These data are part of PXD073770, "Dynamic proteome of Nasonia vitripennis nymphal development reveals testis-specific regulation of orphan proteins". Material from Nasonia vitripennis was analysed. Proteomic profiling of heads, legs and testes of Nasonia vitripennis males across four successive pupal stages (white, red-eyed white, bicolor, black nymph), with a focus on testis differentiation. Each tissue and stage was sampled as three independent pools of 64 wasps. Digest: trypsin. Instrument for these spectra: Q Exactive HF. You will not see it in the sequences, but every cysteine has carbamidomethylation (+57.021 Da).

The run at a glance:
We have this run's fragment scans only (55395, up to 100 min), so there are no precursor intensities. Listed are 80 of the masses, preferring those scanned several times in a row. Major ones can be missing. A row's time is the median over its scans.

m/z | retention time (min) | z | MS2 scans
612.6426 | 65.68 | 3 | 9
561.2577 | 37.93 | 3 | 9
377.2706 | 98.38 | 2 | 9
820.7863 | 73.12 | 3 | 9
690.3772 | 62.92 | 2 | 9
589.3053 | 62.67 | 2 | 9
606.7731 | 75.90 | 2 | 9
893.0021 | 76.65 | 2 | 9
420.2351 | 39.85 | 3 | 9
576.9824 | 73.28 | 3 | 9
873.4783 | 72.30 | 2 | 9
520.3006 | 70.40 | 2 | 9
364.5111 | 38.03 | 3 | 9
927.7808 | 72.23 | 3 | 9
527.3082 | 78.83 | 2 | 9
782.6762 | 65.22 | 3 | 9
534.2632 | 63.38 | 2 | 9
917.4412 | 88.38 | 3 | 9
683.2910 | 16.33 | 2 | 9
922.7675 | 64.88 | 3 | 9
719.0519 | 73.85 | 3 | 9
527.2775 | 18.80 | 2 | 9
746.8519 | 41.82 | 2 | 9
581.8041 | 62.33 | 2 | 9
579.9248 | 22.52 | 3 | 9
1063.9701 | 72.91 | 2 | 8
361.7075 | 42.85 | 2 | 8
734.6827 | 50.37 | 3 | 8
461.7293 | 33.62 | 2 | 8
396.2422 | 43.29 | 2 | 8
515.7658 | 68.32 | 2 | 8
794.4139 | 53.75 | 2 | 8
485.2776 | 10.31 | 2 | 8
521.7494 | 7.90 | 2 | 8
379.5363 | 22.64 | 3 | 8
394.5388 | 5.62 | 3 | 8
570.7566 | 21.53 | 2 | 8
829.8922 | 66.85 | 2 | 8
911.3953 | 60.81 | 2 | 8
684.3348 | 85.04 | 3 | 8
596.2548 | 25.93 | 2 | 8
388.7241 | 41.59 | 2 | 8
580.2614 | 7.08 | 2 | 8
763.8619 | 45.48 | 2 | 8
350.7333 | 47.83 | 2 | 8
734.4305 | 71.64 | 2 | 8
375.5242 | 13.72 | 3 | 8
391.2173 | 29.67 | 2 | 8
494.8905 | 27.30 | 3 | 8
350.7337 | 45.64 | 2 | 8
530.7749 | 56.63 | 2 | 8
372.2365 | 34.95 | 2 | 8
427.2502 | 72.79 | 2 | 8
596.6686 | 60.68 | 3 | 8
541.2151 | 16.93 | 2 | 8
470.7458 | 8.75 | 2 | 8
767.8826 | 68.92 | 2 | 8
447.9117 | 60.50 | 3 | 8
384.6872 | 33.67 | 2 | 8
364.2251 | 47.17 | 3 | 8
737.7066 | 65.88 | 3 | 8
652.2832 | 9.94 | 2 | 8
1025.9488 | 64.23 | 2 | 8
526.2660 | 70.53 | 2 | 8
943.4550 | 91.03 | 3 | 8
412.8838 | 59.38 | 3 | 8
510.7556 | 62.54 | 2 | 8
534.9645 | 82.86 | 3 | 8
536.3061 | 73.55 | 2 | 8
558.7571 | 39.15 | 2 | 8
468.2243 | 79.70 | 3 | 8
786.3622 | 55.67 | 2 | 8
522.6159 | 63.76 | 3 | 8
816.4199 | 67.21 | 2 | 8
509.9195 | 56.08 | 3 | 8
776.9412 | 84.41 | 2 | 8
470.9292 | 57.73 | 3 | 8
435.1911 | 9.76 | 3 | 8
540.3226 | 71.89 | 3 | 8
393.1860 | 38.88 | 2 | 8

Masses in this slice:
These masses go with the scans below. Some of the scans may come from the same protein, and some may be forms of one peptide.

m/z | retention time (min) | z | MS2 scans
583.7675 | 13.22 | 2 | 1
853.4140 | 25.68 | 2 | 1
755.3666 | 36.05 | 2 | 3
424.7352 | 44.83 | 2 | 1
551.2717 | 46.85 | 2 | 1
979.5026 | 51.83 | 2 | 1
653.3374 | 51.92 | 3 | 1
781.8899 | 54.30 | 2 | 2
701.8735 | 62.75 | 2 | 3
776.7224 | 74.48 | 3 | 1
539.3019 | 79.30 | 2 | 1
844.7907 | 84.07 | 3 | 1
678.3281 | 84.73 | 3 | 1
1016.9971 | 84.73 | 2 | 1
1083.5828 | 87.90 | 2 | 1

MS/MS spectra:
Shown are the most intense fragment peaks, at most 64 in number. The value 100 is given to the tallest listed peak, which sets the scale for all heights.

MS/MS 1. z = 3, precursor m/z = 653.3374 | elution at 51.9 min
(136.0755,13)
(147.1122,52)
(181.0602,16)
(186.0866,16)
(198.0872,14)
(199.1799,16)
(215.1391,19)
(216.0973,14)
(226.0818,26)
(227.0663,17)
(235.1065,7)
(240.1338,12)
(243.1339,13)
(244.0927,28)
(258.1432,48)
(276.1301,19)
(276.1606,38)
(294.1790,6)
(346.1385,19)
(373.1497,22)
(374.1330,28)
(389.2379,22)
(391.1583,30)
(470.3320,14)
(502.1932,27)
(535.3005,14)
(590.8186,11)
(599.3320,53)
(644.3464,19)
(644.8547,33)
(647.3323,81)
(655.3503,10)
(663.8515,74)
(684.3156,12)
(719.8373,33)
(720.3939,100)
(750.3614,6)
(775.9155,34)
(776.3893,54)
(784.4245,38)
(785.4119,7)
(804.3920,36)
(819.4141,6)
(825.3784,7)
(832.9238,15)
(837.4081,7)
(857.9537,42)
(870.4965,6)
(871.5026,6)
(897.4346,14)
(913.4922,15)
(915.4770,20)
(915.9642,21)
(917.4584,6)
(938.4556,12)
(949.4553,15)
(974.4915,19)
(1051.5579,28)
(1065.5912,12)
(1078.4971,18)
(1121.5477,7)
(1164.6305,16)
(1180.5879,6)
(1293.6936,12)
Matches:
- QDFQLEQRPENALIEK | 0.99
Protein: glutamate synthase (NADH) (A0A7M7QRP9)
Fragment assignments:
720.3939 y12++
647.3323 precursor-H2O+++
663.8515 y11++
776.3893 b13-H2O++
599.3320 y10++
147.1122 y1+
258.1432 y2-H2O+
857.9537 y14++
784.4245 y13++
775.9155 y13-NH3++
719.8373 b12-H2O++
391.1583 b3+
244.0927 b2+
374.1330 b3-NH3+
502.1932 b4-NH3+
226.0818 b2-H2O+
373.1497 b3-H2O+
389.2379 y3+
915.4770 y15++
215.1391 int. LE-CO
227.0663 b2-NH3+
186.0866 int. NA
913.4922 y8+
832.9238 b14-H2O++
535.3005 y9++
216.0973 a2+
897.4346 b15-H2O++
243.1339 int. LE
684.3156 b11-H2O++
590.8186 y10-NH3++

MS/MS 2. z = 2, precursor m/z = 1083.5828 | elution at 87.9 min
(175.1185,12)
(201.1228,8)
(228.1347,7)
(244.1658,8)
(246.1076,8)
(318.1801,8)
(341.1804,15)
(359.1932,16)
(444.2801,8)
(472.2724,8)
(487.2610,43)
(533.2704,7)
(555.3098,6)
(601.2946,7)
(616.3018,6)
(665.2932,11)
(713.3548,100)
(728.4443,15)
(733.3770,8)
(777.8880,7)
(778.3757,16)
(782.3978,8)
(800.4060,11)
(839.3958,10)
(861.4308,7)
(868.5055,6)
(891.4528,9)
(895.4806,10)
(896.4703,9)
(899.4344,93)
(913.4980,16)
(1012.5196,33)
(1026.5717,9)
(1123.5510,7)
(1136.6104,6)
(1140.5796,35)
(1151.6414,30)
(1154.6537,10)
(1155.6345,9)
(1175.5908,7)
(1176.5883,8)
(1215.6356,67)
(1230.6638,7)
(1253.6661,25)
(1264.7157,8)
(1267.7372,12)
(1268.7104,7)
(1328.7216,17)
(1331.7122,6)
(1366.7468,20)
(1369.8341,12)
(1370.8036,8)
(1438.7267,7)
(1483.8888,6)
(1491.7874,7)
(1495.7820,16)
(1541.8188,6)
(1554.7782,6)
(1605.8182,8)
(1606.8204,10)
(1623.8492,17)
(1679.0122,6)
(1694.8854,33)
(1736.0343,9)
Matches:
- TGSLIAQELLQIWPEPTNR | 0.99
Protein: glutamate synthase (NADH) (A0A7M7QRP9)
Fragment assignments:
713.3548 y6+
899.4344 y7+
487.2610 y4+
1140.5796 y9+
1012.5196 y8+
1694.8854 y14+
1253.6661 y10+
1366.7468 y11+
1623.8492 y13+
1495.7820 y12+
913.4980 b9+
359.1932 b4+
341.1804 b4-H2O+
1267.7372 b12+
175.1185 y1+
800.4060 b8+
1154.6537 b11+
1606.8204 y13-NH3+
895.4806 b9-H2O+
1026.5717 b10+
896.4703 b9-NH3+
1605.8182 y13-H2O+
472.2724 b5+
201.1228 int. SL
444.2801 a5+
782.3978 b8-H2O+
246.1076 b3+
1123.5510 y9-NH3+
616.3018 y5+

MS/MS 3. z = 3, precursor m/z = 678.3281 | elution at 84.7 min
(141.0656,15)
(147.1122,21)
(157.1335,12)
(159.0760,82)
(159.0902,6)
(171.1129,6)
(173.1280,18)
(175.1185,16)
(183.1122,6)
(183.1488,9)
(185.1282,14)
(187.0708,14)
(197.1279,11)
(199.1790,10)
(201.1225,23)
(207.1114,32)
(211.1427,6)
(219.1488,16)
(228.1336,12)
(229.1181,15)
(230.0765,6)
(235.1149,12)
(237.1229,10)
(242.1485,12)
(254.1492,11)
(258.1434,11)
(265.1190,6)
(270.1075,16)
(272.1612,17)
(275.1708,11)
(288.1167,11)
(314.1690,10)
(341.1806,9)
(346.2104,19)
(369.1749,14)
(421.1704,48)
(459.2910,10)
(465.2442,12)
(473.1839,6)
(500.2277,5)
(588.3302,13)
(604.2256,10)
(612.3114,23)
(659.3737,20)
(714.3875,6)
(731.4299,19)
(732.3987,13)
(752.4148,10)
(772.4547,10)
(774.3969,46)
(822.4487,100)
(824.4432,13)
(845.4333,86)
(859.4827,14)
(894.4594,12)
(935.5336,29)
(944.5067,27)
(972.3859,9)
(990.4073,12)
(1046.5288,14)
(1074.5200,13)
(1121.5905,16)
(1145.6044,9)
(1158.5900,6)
Matches:
- ADTVMDIEDVVADAEIAQK | 0.99
Protein: glutamate synthase (NADH) (A0A7M7QRP9)
Fragment assignments:
845.4333 y8+
159.0760 a2+
774.3969 y7+
944.5067 y9+
147.1122 y1+
659.3737 y6+
346.2104 y3+
270.1075 b3-H2O+
187.0708 b2+
369.1749 b4-H2O+
588.3302 y5+
990.4073 b9+
258.1434 y2-NH3+
288.1167 b3+
275.1708 y2+
314.1690 int. DVV
459.2910 y4+
972.3859 b9-H2O+
473.1839 int. DIED
1158.5900 y11+

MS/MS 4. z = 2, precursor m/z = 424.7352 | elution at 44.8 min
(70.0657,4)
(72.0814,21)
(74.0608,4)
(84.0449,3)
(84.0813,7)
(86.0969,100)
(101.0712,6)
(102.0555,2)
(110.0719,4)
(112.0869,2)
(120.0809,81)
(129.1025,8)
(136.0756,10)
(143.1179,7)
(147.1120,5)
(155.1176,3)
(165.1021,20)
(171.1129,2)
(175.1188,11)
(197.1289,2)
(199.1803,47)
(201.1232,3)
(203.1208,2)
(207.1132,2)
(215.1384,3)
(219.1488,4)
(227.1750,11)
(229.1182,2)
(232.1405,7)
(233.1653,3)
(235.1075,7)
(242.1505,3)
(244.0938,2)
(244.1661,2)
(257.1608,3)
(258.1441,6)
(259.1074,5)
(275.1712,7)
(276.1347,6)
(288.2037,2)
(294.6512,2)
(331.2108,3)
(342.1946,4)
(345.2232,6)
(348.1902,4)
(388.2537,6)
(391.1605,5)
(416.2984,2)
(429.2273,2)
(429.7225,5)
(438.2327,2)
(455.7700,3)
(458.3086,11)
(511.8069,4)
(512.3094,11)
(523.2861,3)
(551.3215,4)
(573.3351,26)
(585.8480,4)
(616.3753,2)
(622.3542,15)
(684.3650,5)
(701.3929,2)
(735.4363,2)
Matches:
- FQDLIGR | 0.99
Protein: glutamate synthase (NADH) (A0A7M7QRP9)
Fragment assignments:
86.0969 immonium L/I
120.0809 immonium F
573.3351 y5+
458.3086 y4+
175.1188 y1+
143.1179 int. IG-CO
232.1405 y2+
276.1347 b2+
101.0712 immonium Q
345.2232 y3+
259.1074 b2-NH3+
684.3650 y6-NH3+
391.1605 b3+
342.1946 y6-H2O++
84.0449 immonium Q-NH3
201.1232 int. DL-CO
701.3929 y6+
112.0869 immonium R-NH3
171.1129 int. IG
244.0938 int. QD
229.1182 int. DL
Likely also present: LLAYLQK (2+, m/z 424.77): y1+ 147.1120, b2+ 227.1750, y2+ 275.1712, y3+ 388.2537, y4+ 551.3215, y5+ 622.3542, y6+ 735.4363

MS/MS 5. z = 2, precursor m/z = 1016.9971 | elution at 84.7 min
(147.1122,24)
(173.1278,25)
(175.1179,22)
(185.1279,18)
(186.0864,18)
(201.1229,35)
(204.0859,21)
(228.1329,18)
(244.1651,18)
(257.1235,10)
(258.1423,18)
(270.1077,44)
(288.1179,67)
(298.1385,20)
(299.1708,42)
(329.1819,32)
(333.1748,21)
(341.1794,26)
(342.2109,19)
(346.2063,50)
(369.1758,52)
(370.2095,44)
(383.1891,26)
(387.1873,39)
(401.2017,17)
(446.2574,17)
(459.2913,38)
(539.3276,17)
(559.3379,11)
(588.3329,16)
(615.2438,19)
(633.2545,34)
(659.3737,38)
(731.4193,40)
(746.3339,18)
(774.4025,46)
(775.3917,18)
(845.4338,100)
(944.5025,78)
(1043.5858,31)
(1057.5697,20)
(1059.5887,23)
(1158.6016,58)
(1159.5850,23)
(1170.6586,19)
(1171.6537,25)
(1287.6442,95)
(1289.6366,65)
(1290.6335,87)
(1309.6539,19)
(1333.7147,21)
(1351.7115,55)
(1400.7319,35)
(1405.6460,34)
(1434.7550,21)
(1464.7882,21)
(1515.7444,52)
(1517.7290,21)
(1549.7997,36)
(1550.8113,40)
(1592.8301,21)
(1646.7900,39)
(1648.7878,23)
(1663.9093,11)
Same neutral mass as scan 3, in a different charge state and at about the same time. Recurring here: that scan's y3+, y4+, y5+, y6+, y7+, y8+, y9+ and y11+.
Matches:
- ADTVMDIEDVVADAEIAQK | 0.90
Protein: glutamate synthase (NADH) (A0A7M7QRP9)
Fragment assignments:
845.4338 y8+
1287.6442 y12+
944.5025 y9+
288.1179 b3+
1158.6016 y11+
369.1758 b4-H2O+
1515.7444 y14+
346.2063 y3+
774.4025 y7+
270.1077 b3-H2O+
1646.7900 y15+
387.1873 b4+
459.2913 y4+
659.3737 y6+
1400.7319 y13+
201.1229 int. TV
633.2545 b6+
329.1819 y3-NH3+
1043.5858 y10+
173.1278 int. TV-CO
147.1122 y1+
615.2438 b6-H2O+
746.3339 b7+
258.1423 y2-NH3+
185.1279 int. IA
588.3329 y5+

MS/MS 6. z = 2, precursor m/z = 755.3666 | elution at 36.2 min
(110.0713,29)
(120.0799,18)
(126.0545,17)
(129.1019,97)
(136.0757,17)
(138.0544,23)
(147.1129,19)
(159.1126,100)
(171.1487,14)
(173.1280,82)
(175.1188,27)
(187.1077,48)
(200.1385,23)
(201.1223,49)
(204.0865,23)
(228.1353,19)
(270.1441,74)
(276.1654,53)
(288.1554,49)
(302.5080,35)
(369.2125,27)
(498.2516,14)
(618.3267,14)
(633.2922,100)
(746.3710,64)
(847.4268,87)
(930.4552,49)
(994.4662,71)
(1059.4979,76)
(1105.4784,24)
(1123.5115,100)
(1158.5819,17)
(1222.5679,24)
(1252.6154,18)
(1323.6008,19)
Matches:
- SVTVEM[Oxidation]TINNETR | 0.99
Protein: glutamate synthase (NADH) (A0A7M7QRP9)
Fragment assignments:
159.1126 a2+
633.2922 y5+
1123.5115 y9+
847.4268 y7+
173.1280 int. VT-CO
270.1441 b3-H2O+
994.4662 y8+
746.3710 y6+
276.1654 y2+
201.1223 int. VT
288.1554 b3+
187.1077 b2+
369.2125 b4-H2O+
175.1188 y1+
1222.5679 y10+
1105.4784 y9-H2O+
200.1385 int. IN-CO
1323.6008 y11+
228.1353 int. IN
498.2516 b5-H2O+

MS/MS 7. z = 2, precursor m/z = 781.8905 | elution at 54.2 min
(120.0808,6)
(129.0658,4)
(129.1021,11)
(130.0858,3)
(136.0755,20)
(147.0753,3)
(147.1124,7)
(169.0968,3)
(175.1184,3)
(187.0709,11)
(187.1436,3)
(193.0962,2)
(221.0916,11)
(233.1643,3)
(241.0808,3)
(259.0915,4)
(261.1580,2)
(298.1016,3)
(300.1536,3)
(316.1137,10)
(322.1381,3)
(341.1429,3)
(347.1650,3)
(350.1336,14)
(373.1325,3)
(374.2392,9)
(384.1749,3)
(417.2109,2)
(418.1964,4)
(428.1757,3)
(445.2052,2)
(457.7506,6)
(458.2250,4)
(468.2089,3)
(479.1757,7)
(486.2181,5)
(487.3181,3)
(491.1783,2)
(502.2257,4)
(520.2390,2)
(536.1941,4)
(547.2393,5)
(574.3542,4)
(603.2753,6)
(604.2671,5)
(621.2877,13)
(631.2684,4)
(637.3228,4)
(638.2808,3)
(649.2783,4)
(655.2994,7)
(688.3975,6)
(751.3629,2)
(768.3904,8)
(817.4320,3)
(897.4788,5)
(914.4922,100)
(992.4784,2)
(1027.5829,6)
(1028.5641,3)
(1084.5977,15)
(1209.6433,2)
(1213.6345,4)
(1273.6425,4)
Matches:
- YGEEGLPENSINIK | 0.99
Protein: glutamate synthase (NADH) (A0A7M7QRP9)
Fragment assignments:
914.4922 y8+
136.0755 immonium Y
1084.5977 y10+
350.1336 b3+
621.2877 a6+
129.1021 y1-H2O+
187.0709 int. GE
221.0916 b2+
316.1137 int. GEE
374.2392 y3+
479.1757 b4+
655.2994 int. PENSIN
147.1124 y1+
457.7506 y8++
688.3975 y6+
1027.5829 y9+
1213.6345 y11+
649.2783 b6+
536.1941 b5+
259.0915 int. EE
631.2684 b6-H2O+
574.3542 y5+
130.0858 y1-NH3+
487.3181 y4+
373.1325 int. GEEG
300.1536 int. EGL
817.4320 y7+
298.1016 int. GEE-H2O
428.1757 int. PENS
241.0808 int. EE-H2O
341.1429 int. PEN
322.1381 a3+
193.0962 a2+

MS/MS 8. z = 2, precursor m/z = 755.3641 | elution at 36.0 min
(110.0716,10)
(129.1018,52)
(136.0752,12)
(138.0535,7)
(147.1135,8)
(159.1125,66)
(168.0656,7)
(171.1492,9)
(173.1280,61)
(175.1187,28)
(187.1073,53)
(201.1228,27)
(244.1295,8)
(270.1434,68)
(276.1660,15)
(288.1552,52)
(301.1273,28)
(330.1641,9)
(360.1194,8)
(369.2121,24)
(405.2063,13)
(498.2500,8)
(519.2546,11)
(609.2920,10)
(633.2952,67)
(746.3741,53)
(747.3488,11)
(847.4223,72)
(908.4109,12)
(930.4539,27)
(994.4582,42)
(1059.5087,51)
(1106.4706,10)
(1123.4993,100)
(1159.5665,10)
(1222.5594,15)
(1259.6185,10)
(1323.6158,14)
Same precursor as scan 6 and at about the same time. Shared peaks include that scan's y2+, y5+, y6+, y7+, y8+, y9+, y10+ and y11+.
Matches:
- SVTVEM[Oxidation]TINNETR | 0.99
Protein: glutamate synthase (NADH) (A0A7M7QRP9)
Fragment assignments:
1123.4993 y9+
847.4223 y7+
270.1434 b3-H2O+
633.2952 y5+
159.1125 a2+
173.1280 int. VT-CO
187.1073 b2+
746.3741 y6+
288.1552 b3+
1059.5087 y9-CH4SO+
994.4582 y8+
175.1187 y1+
201.1228 int. VT
930.4539 y8-CH4SO+
369.2121 b4-H2O+
276.1660 y2+
1222.5594 y10+
1323.6158 y11+
405.2063 y3+
519.2546 y4+
1106.4706 y9-NH3+
1259.6185 y11-CH4SO+
330.1641 int. TVE
498.2500 b5-H2O+

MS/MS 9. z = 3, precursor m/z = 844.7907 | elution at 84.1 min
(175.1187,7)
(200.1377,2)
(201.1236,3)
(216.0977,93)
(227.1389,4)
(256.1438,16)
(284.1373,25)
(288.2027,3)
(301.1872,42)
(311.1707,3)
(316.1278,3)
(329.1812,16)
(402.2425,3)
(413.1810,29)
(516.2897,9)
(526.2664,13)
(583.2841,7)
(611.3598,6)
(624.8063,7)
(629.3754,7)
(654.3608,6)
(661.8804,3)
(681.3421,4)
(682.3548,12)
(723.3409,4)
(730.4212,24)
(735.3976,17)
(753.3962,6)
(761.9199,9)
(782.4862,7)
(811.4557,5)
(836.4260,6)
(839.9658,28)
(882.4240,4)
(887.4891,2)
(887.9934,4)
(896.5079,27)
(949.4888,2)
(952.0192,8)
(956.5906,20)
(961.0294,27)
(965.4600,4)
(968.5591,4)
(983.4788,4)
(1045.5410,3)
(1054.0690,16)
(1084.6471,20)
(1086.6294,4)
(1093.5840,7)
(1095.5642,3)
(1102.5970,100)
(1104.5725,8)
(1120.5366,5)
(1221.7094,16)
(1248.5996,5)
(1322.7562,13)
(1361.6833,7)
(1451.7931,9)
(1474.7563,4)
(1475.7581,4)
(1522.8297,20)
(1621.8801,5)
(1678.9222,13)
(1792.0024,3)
Matches:
- SAGLPWELGVAETHQILTLNNLR | 0.99
Protein: glutamate synthase (NADH) (A0A7M7QRP9)
Fragment assignments:
1102.5970 y19++
216.0977 b3+
301.1872 a4+
413.1810 int. PWE
839.9658 y15++
961.0294 y17++
896.5079 y16++
284.1373 int. PW
730.4212 y6+
956.5906 y8+
1522.8297 y13+
1084.6471 y9+
256.1438 int. PW-CO
1054.0690 y18++
1221.7094 y10+
329.1812 b4+
526.2664 int. LPWE
1678.9222 y15+
1322.7562 y11+
682.3548 int. PWELGV
761.9199 y13++
1451.7931 y12+
516.2897 y4+
952.0192 y17-H2O++
583.2841 int. PWELG
629.3754 y5+
1093.5840 y19-H2O++
175.1187 y1+
836.4260 b8-H2O+
611.3598 y10++
811.4557 y14++
887.9934 y16-NH3++
723.3409 b7-H2O+
1792.0024 y16+
316.1278 int. WE
402.2425 y3+
288.2027 y2+
311.1707 b4-H2O+
661.8804 y11++

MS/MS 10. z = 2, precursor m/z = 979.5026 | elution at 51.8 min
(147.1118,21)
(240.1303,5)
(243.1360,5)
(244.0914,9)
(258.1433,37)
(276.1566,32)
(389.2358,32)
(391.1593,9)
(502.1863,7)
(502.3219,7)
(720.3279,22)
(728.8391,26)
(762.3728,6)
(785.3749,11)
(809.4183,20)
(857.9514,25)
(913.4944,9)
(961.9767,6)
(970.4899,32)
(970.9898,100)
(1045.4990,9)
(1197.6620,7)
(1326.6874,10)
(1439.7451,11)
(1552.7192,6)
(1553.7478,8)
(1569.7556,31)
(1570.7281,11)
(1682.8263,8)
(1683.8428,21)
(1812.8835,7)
Same neutral mass as scan 1, in a different charge state and at about the same time. The peaks in common include that scan's b2+, b3+, y1+, y3+, y8+ and y14++.
Matches:
- QDFQLEQRPENALIEK | 0.99
Protein: glutamate synthase (NADH) (A0A7M7QRP9)
Fragment assignments:
970.9898 precursor-NH3++
258.1433 y2-H2O+
276.1566 y2+
970.4899 precursor-H2O++
389.2358 y3+
1569.7556 b13+
728.8391 b12++
857.9514 y14++
720.3279 b12-NH3++
147.1118 y1+
785.3749 b13++
1326.6874 y11+
913.4944 y8+
391.1593 b3+
1045.4990 b8+
244.0914 b2+
1682.8263 b14+
502.3219 y4+
1197.6620 y10+
502.1863 b4-NH3+
1812.8835 y15-NH3+
1552.7192 b13-NH3+

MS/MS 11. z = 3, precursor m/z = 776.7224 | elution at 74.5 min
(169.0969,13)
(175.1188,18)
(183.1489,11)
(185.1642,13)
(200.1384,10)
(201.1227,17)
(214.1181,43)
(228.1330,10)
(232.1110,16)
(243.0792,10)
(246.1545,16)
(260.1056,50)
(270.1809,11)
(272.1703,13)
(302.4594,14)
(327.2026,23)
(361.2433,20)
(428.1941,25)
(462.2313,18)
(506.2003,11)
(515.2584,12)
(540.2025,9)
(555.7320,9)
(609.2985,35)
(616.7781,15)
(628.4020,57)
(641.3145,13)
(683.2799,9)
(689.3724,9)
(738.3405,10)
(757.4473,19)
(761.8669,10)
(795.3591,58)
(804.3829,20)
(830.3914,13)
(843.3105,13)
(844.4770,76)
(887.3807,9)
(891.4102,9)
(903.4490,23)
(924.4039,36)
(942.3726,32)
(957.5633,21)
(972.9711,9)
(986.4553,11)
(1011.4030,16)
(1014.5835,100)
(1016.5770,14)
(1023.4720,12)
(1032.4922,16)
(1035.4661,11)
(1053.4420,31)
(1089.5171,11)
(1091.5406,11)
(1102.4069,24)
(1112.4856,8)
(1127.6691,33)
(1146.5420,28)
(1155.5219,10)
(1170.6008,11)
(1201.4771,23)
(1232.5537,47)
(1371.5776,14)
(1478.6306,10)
Matches:
- VCPAPCEGACVLGISEPAVTIK | 0.90
Protein: glutamate synthase (NADH) (A0A7M7QRP9)
Fragment assignments:
1014.5835 y10+
844.4770 y8+
628.4020 y6+
260.1056 b2+
1127.6691 y11+
942.3726 b9+
428.1941 b4+
1102.4069 b10+
1201.4771 b11+
957.5633 y9+
361.2433 y3+
757.4473 y7+
232.1110 a2+
1371.5776 b13+
270.1809 int. VLG
Likely also present: AFVHWYVGEGMEEGEFSEAR (3+, m/z 777.35): y1+ 175.1188, y2+ 246.1545, y4+ 462.2313, y5+ 609.2985, b5+ 641.3145, y6+ 738.3405, y7+ 795.3591, b6+ 804.3829, b7+ 903.4490, y8+ 924.4039, y9+ 1053.4420, b9+ 1089.5171

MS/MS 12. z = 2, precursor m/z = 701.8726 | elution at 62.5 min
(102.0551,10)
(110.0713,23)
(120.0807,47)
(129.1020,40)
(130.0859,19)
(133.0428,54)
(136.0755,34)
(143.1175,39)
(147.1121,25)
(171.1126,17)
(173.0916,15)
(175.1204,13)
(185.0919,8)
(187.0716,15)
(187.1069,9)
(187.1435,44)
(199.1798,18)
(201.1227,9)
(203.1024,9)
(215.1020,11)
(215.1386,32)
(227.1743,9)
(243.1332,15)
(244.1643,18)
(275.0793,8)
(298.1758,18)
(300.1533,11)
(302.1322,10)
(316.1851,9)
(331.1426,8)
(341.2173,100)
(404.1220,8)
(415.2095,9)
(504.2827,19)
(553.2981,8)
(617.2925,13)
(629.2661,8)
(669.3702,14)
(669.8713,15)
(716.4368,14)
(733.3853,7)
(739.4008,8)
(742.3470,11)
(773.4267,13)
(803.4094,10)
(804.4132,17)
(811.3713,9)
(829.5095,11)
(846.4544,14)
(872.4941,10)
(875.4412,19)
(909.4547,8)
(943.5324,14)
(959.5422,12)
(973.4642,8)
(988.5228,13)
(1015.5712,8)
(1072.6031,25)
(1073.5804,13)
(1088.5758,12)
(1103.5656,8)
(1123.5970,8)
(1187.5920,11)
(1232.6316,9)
Matches:
- GLCGGEIVIYPPK | 0.99
Protein: glutamate synthase (NADH) (A0A7M7QRP9)
Fragment assignments:
341.2173 y3+
133.0428 immonium C(cam)
129.1020 y1-H2O+
143.1175 a2+
136.0755 immonium Y
147.1121 y1+
1072.6031 y10+
130.0859 y1-NH3+
504.2827 y4+
244.1643 y2+
171.1126 b2+
716.4368 y6+
829.5095 y7+
300.1533 int. GEI
102.0551 immonium E
1232.6316 y11+
275.0793 int. CGG
404.1220 int. CGGE
331.1426 b3+
1015.5712 y9+

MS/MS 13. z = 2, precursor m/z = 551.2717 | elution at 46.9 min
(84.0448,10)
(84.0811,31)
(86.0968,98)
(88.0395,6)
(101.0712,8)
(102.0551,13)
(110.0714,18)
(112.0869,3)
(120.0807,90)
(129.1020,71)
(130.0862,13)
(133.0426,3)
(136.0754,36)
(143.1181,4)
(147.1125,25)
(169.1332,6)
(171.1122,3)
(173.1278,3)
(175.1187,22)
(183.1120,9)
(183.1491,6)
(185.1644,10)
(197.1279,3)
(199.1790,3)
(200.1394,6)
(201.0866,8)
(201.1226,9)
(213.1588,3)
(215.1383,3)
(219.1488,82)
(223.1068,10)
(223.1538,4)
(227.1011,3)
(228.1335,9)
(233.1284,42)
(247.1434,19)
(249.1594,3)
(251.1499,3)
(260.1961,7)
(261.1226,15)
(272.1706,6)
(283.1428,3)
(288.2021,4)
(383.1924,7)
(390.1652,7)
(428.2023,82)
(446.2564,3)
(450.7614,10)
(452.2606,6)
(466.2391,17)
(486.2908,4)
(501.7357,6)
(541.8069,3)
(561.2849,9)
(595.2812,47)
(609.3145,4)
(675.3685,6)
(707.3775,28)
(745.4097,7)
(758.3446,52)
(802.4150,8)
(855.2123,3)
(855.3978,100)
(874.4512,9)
Matches:
- VFPYEYQR | 0.99
Protein: glutamate synthase (NADH) (A0A7M7QRP9)
Fragment assignments:
855.3978 y6+
120.0807 immonium F
428.2023 y6++
219.1488 a2+
758.3446 y5+
595.2812 y4+
233.1284 int. PY-CO
136.0754 immonium Y
175.1187 y1+
247.1434 b2+
466.2391 y3+
261.1226 int. PY
102.0551 immonium E
84.0448 immonium E-H2O
101.0712 immonium Q
390.1652 int. PYE
501.7357 y7++
112.0869 immonium R-NH3

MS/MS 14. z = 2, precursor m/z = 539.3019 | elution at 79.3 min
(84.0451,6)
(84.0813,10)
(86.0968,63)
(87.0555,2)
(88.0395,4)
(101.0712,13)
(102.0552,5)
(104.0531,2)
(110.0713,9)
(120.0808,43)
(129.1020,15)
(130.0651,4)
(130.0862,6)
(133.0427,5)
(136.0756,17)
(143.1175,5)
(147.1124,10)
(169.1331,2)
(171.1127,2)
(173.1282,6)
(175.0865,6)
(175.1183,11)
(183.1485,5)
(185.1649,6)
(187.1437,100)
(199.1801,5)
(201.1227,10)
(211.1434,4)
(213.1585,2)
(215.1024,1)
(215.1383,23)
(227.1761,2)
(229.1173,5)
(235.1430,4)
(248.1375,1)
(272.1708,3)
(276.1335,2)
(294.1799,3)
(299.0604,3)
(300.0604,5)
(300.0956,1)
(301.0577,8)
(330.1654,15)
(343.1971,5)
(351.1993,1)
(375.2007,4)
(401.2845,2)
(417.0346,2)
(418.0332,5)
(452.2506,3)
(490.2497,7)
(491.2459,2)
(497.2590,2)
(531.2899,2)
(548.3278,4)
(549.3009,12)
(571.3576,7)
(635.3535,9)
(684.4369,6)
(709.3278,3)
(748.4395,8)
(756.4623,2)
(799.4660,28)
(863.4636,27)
Matches:
- TLDLSM[Oxidation]ILR | 0.99
Protein: glutamate synthase (NADH) (A0A7M7QRP9)
Fragment assignments:
187.1437 a2+
86.0968 immonium L/I
799.4660 y7-CH4SO+
863.4636 y7+
215.1383 b2+
330.1654 b3+
175.1183 y1+
201.1227 int. LS
635.3535 y5+
748.4395 y6+
571.3576 y5-CH4SO+
173.1282 int. LS-CO
684.4369 y6-CH4SO+
229.1173 int. LD
199.1801 int. IL-CO
88.0395 immonium D
548.3278 y4+
227.1761 int. IL
104.0531 immonium M
401.2845 y3+
531.2899 y4-NH3+

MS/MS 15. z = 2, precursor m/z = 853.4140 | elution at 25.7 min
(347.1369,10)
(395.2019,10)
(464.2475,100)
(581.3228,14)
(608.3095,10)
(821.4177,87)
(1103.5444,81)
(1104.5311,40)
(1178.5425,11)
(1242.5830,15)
Matches:
- M[Oxidation]AQGAKPGEGGELPGYK | 0.60
Protein: glutamate synthase (NADH) (A0A7M7QRP9), if the peptide is right
Fragment assignments:
464.2475 y4+
821.4177 precursor-CH4SO++
1103.5444 y11+
1242.5830 b13+
347.1369 b3+

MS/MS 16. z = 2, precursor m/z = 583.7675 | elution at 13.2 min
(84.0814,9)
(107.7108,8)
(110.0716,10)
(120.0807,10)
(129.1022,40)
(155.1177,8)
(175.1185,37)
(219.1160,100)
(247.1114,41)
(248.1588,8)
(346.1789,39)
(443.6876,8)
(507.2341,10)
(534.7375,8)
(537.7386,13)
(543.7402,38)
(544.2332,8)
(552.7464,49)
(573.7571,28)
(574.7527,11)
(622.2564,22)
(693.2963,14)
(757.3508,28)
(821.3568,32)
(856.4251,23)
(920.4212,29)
Matches:
- M[Oxidation]VVQADGQM[Oxidation]R | 0.99
Protein: glutamate synthase (NADH) (A0A7M7QRP9)
Fragment assignments:
219.1160 a2+
247.1114 b2+
346.1789 b3+
175.1185 y1+
821.3568 y7+
920.4212 y8+
856.4251 y8-CH4SO+
622.2564 y5+
693.2963 y6+
507.2341 y4+

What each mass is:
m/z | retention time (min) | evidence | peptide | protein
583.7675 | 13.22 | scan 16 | M[Oxidation]VVQADGQM[Oxidation]R | glutamate synthase (NADH) (A0A7M7QRP9)
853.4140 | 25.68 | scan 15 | M[Oxidation]AQGAKPGEGGELPGYK (uncertain) | glutamate synthase (NADH) (A0A7M7QRP9), if the peptide is right
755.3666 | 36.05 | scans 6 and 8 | SVTVEM[Oxidation]TINNETR | glutamate synthase (NADH) (A0A7M7QRP9)
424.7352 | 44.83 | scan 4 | FQDLIGR | glutamate synthase (NADH) (A0A7M7QRP9)
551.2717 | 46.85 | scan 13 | VFPYEYQR | glutamate synthase (NADH) (A0A7M7QRP9)
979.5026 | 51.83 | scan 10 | QDFQLEQRPENALIEK | glutamate synthase (NADH) (A0A7M7QRP9)
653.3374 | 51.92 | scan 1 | QDFQLEQRPENALIEK | glutamate synthase (NADH) (A0A7M7QRP9)
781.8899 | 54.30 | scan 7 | YGEEGLPENSINIK | glutamate synthase (NADH) (A0A7M7QRP9)
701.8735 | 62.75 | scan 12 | GLCGGEIVIYPPK | glutamate synthase (NADH) (A0A7M7QRP9)
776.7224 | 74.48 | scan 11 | VCPAPCEGACVLGISEPAVTIK | glutamate synthase (NADH) (A0A7M7QRP9)
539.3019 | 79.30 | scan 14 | TLDLSM[Oxidation]ILR | glutamate synthase (NADH) (A0A7M7QRP9)
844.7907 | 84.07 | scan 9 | SAGLPWELGVAETHQILTLNNLR | glutamate synthase (NADH) (A0A7M7QRP9)
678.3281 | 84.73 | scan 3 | ADTVMDIEDVVADAEIAQK | glutamate synthase (NADH) (A0A7M7QRP9)
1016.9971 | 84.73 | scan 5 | ADTVMDIEDVVADAEIAQK | glutamate synthase (NADH) (A0A7M7QRP9)
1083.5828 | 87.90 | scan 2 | TGSLIAQELLQIWPEPTNR | glutamate synthase (NADH) (A0A7M7QRP9)

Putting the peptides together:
- Scans 1, 2, 3, 4, 5, 6, 7, 8, 9, 10, 11, 12, 13, 14 and 16: 12 peptides of glutamate synthase (NADH) (A0A7M7QRP9). These scans cover residues 1093-1115, 1118-1127, 1211-1217, 1234-1242, 1260-1275, 1286-1298, 1312-1325, 1357-1369, 1493-1511, 1515-1522, 1555-1573 and 1673-1694 of its 2075 residues. Scan 15 may belong here too.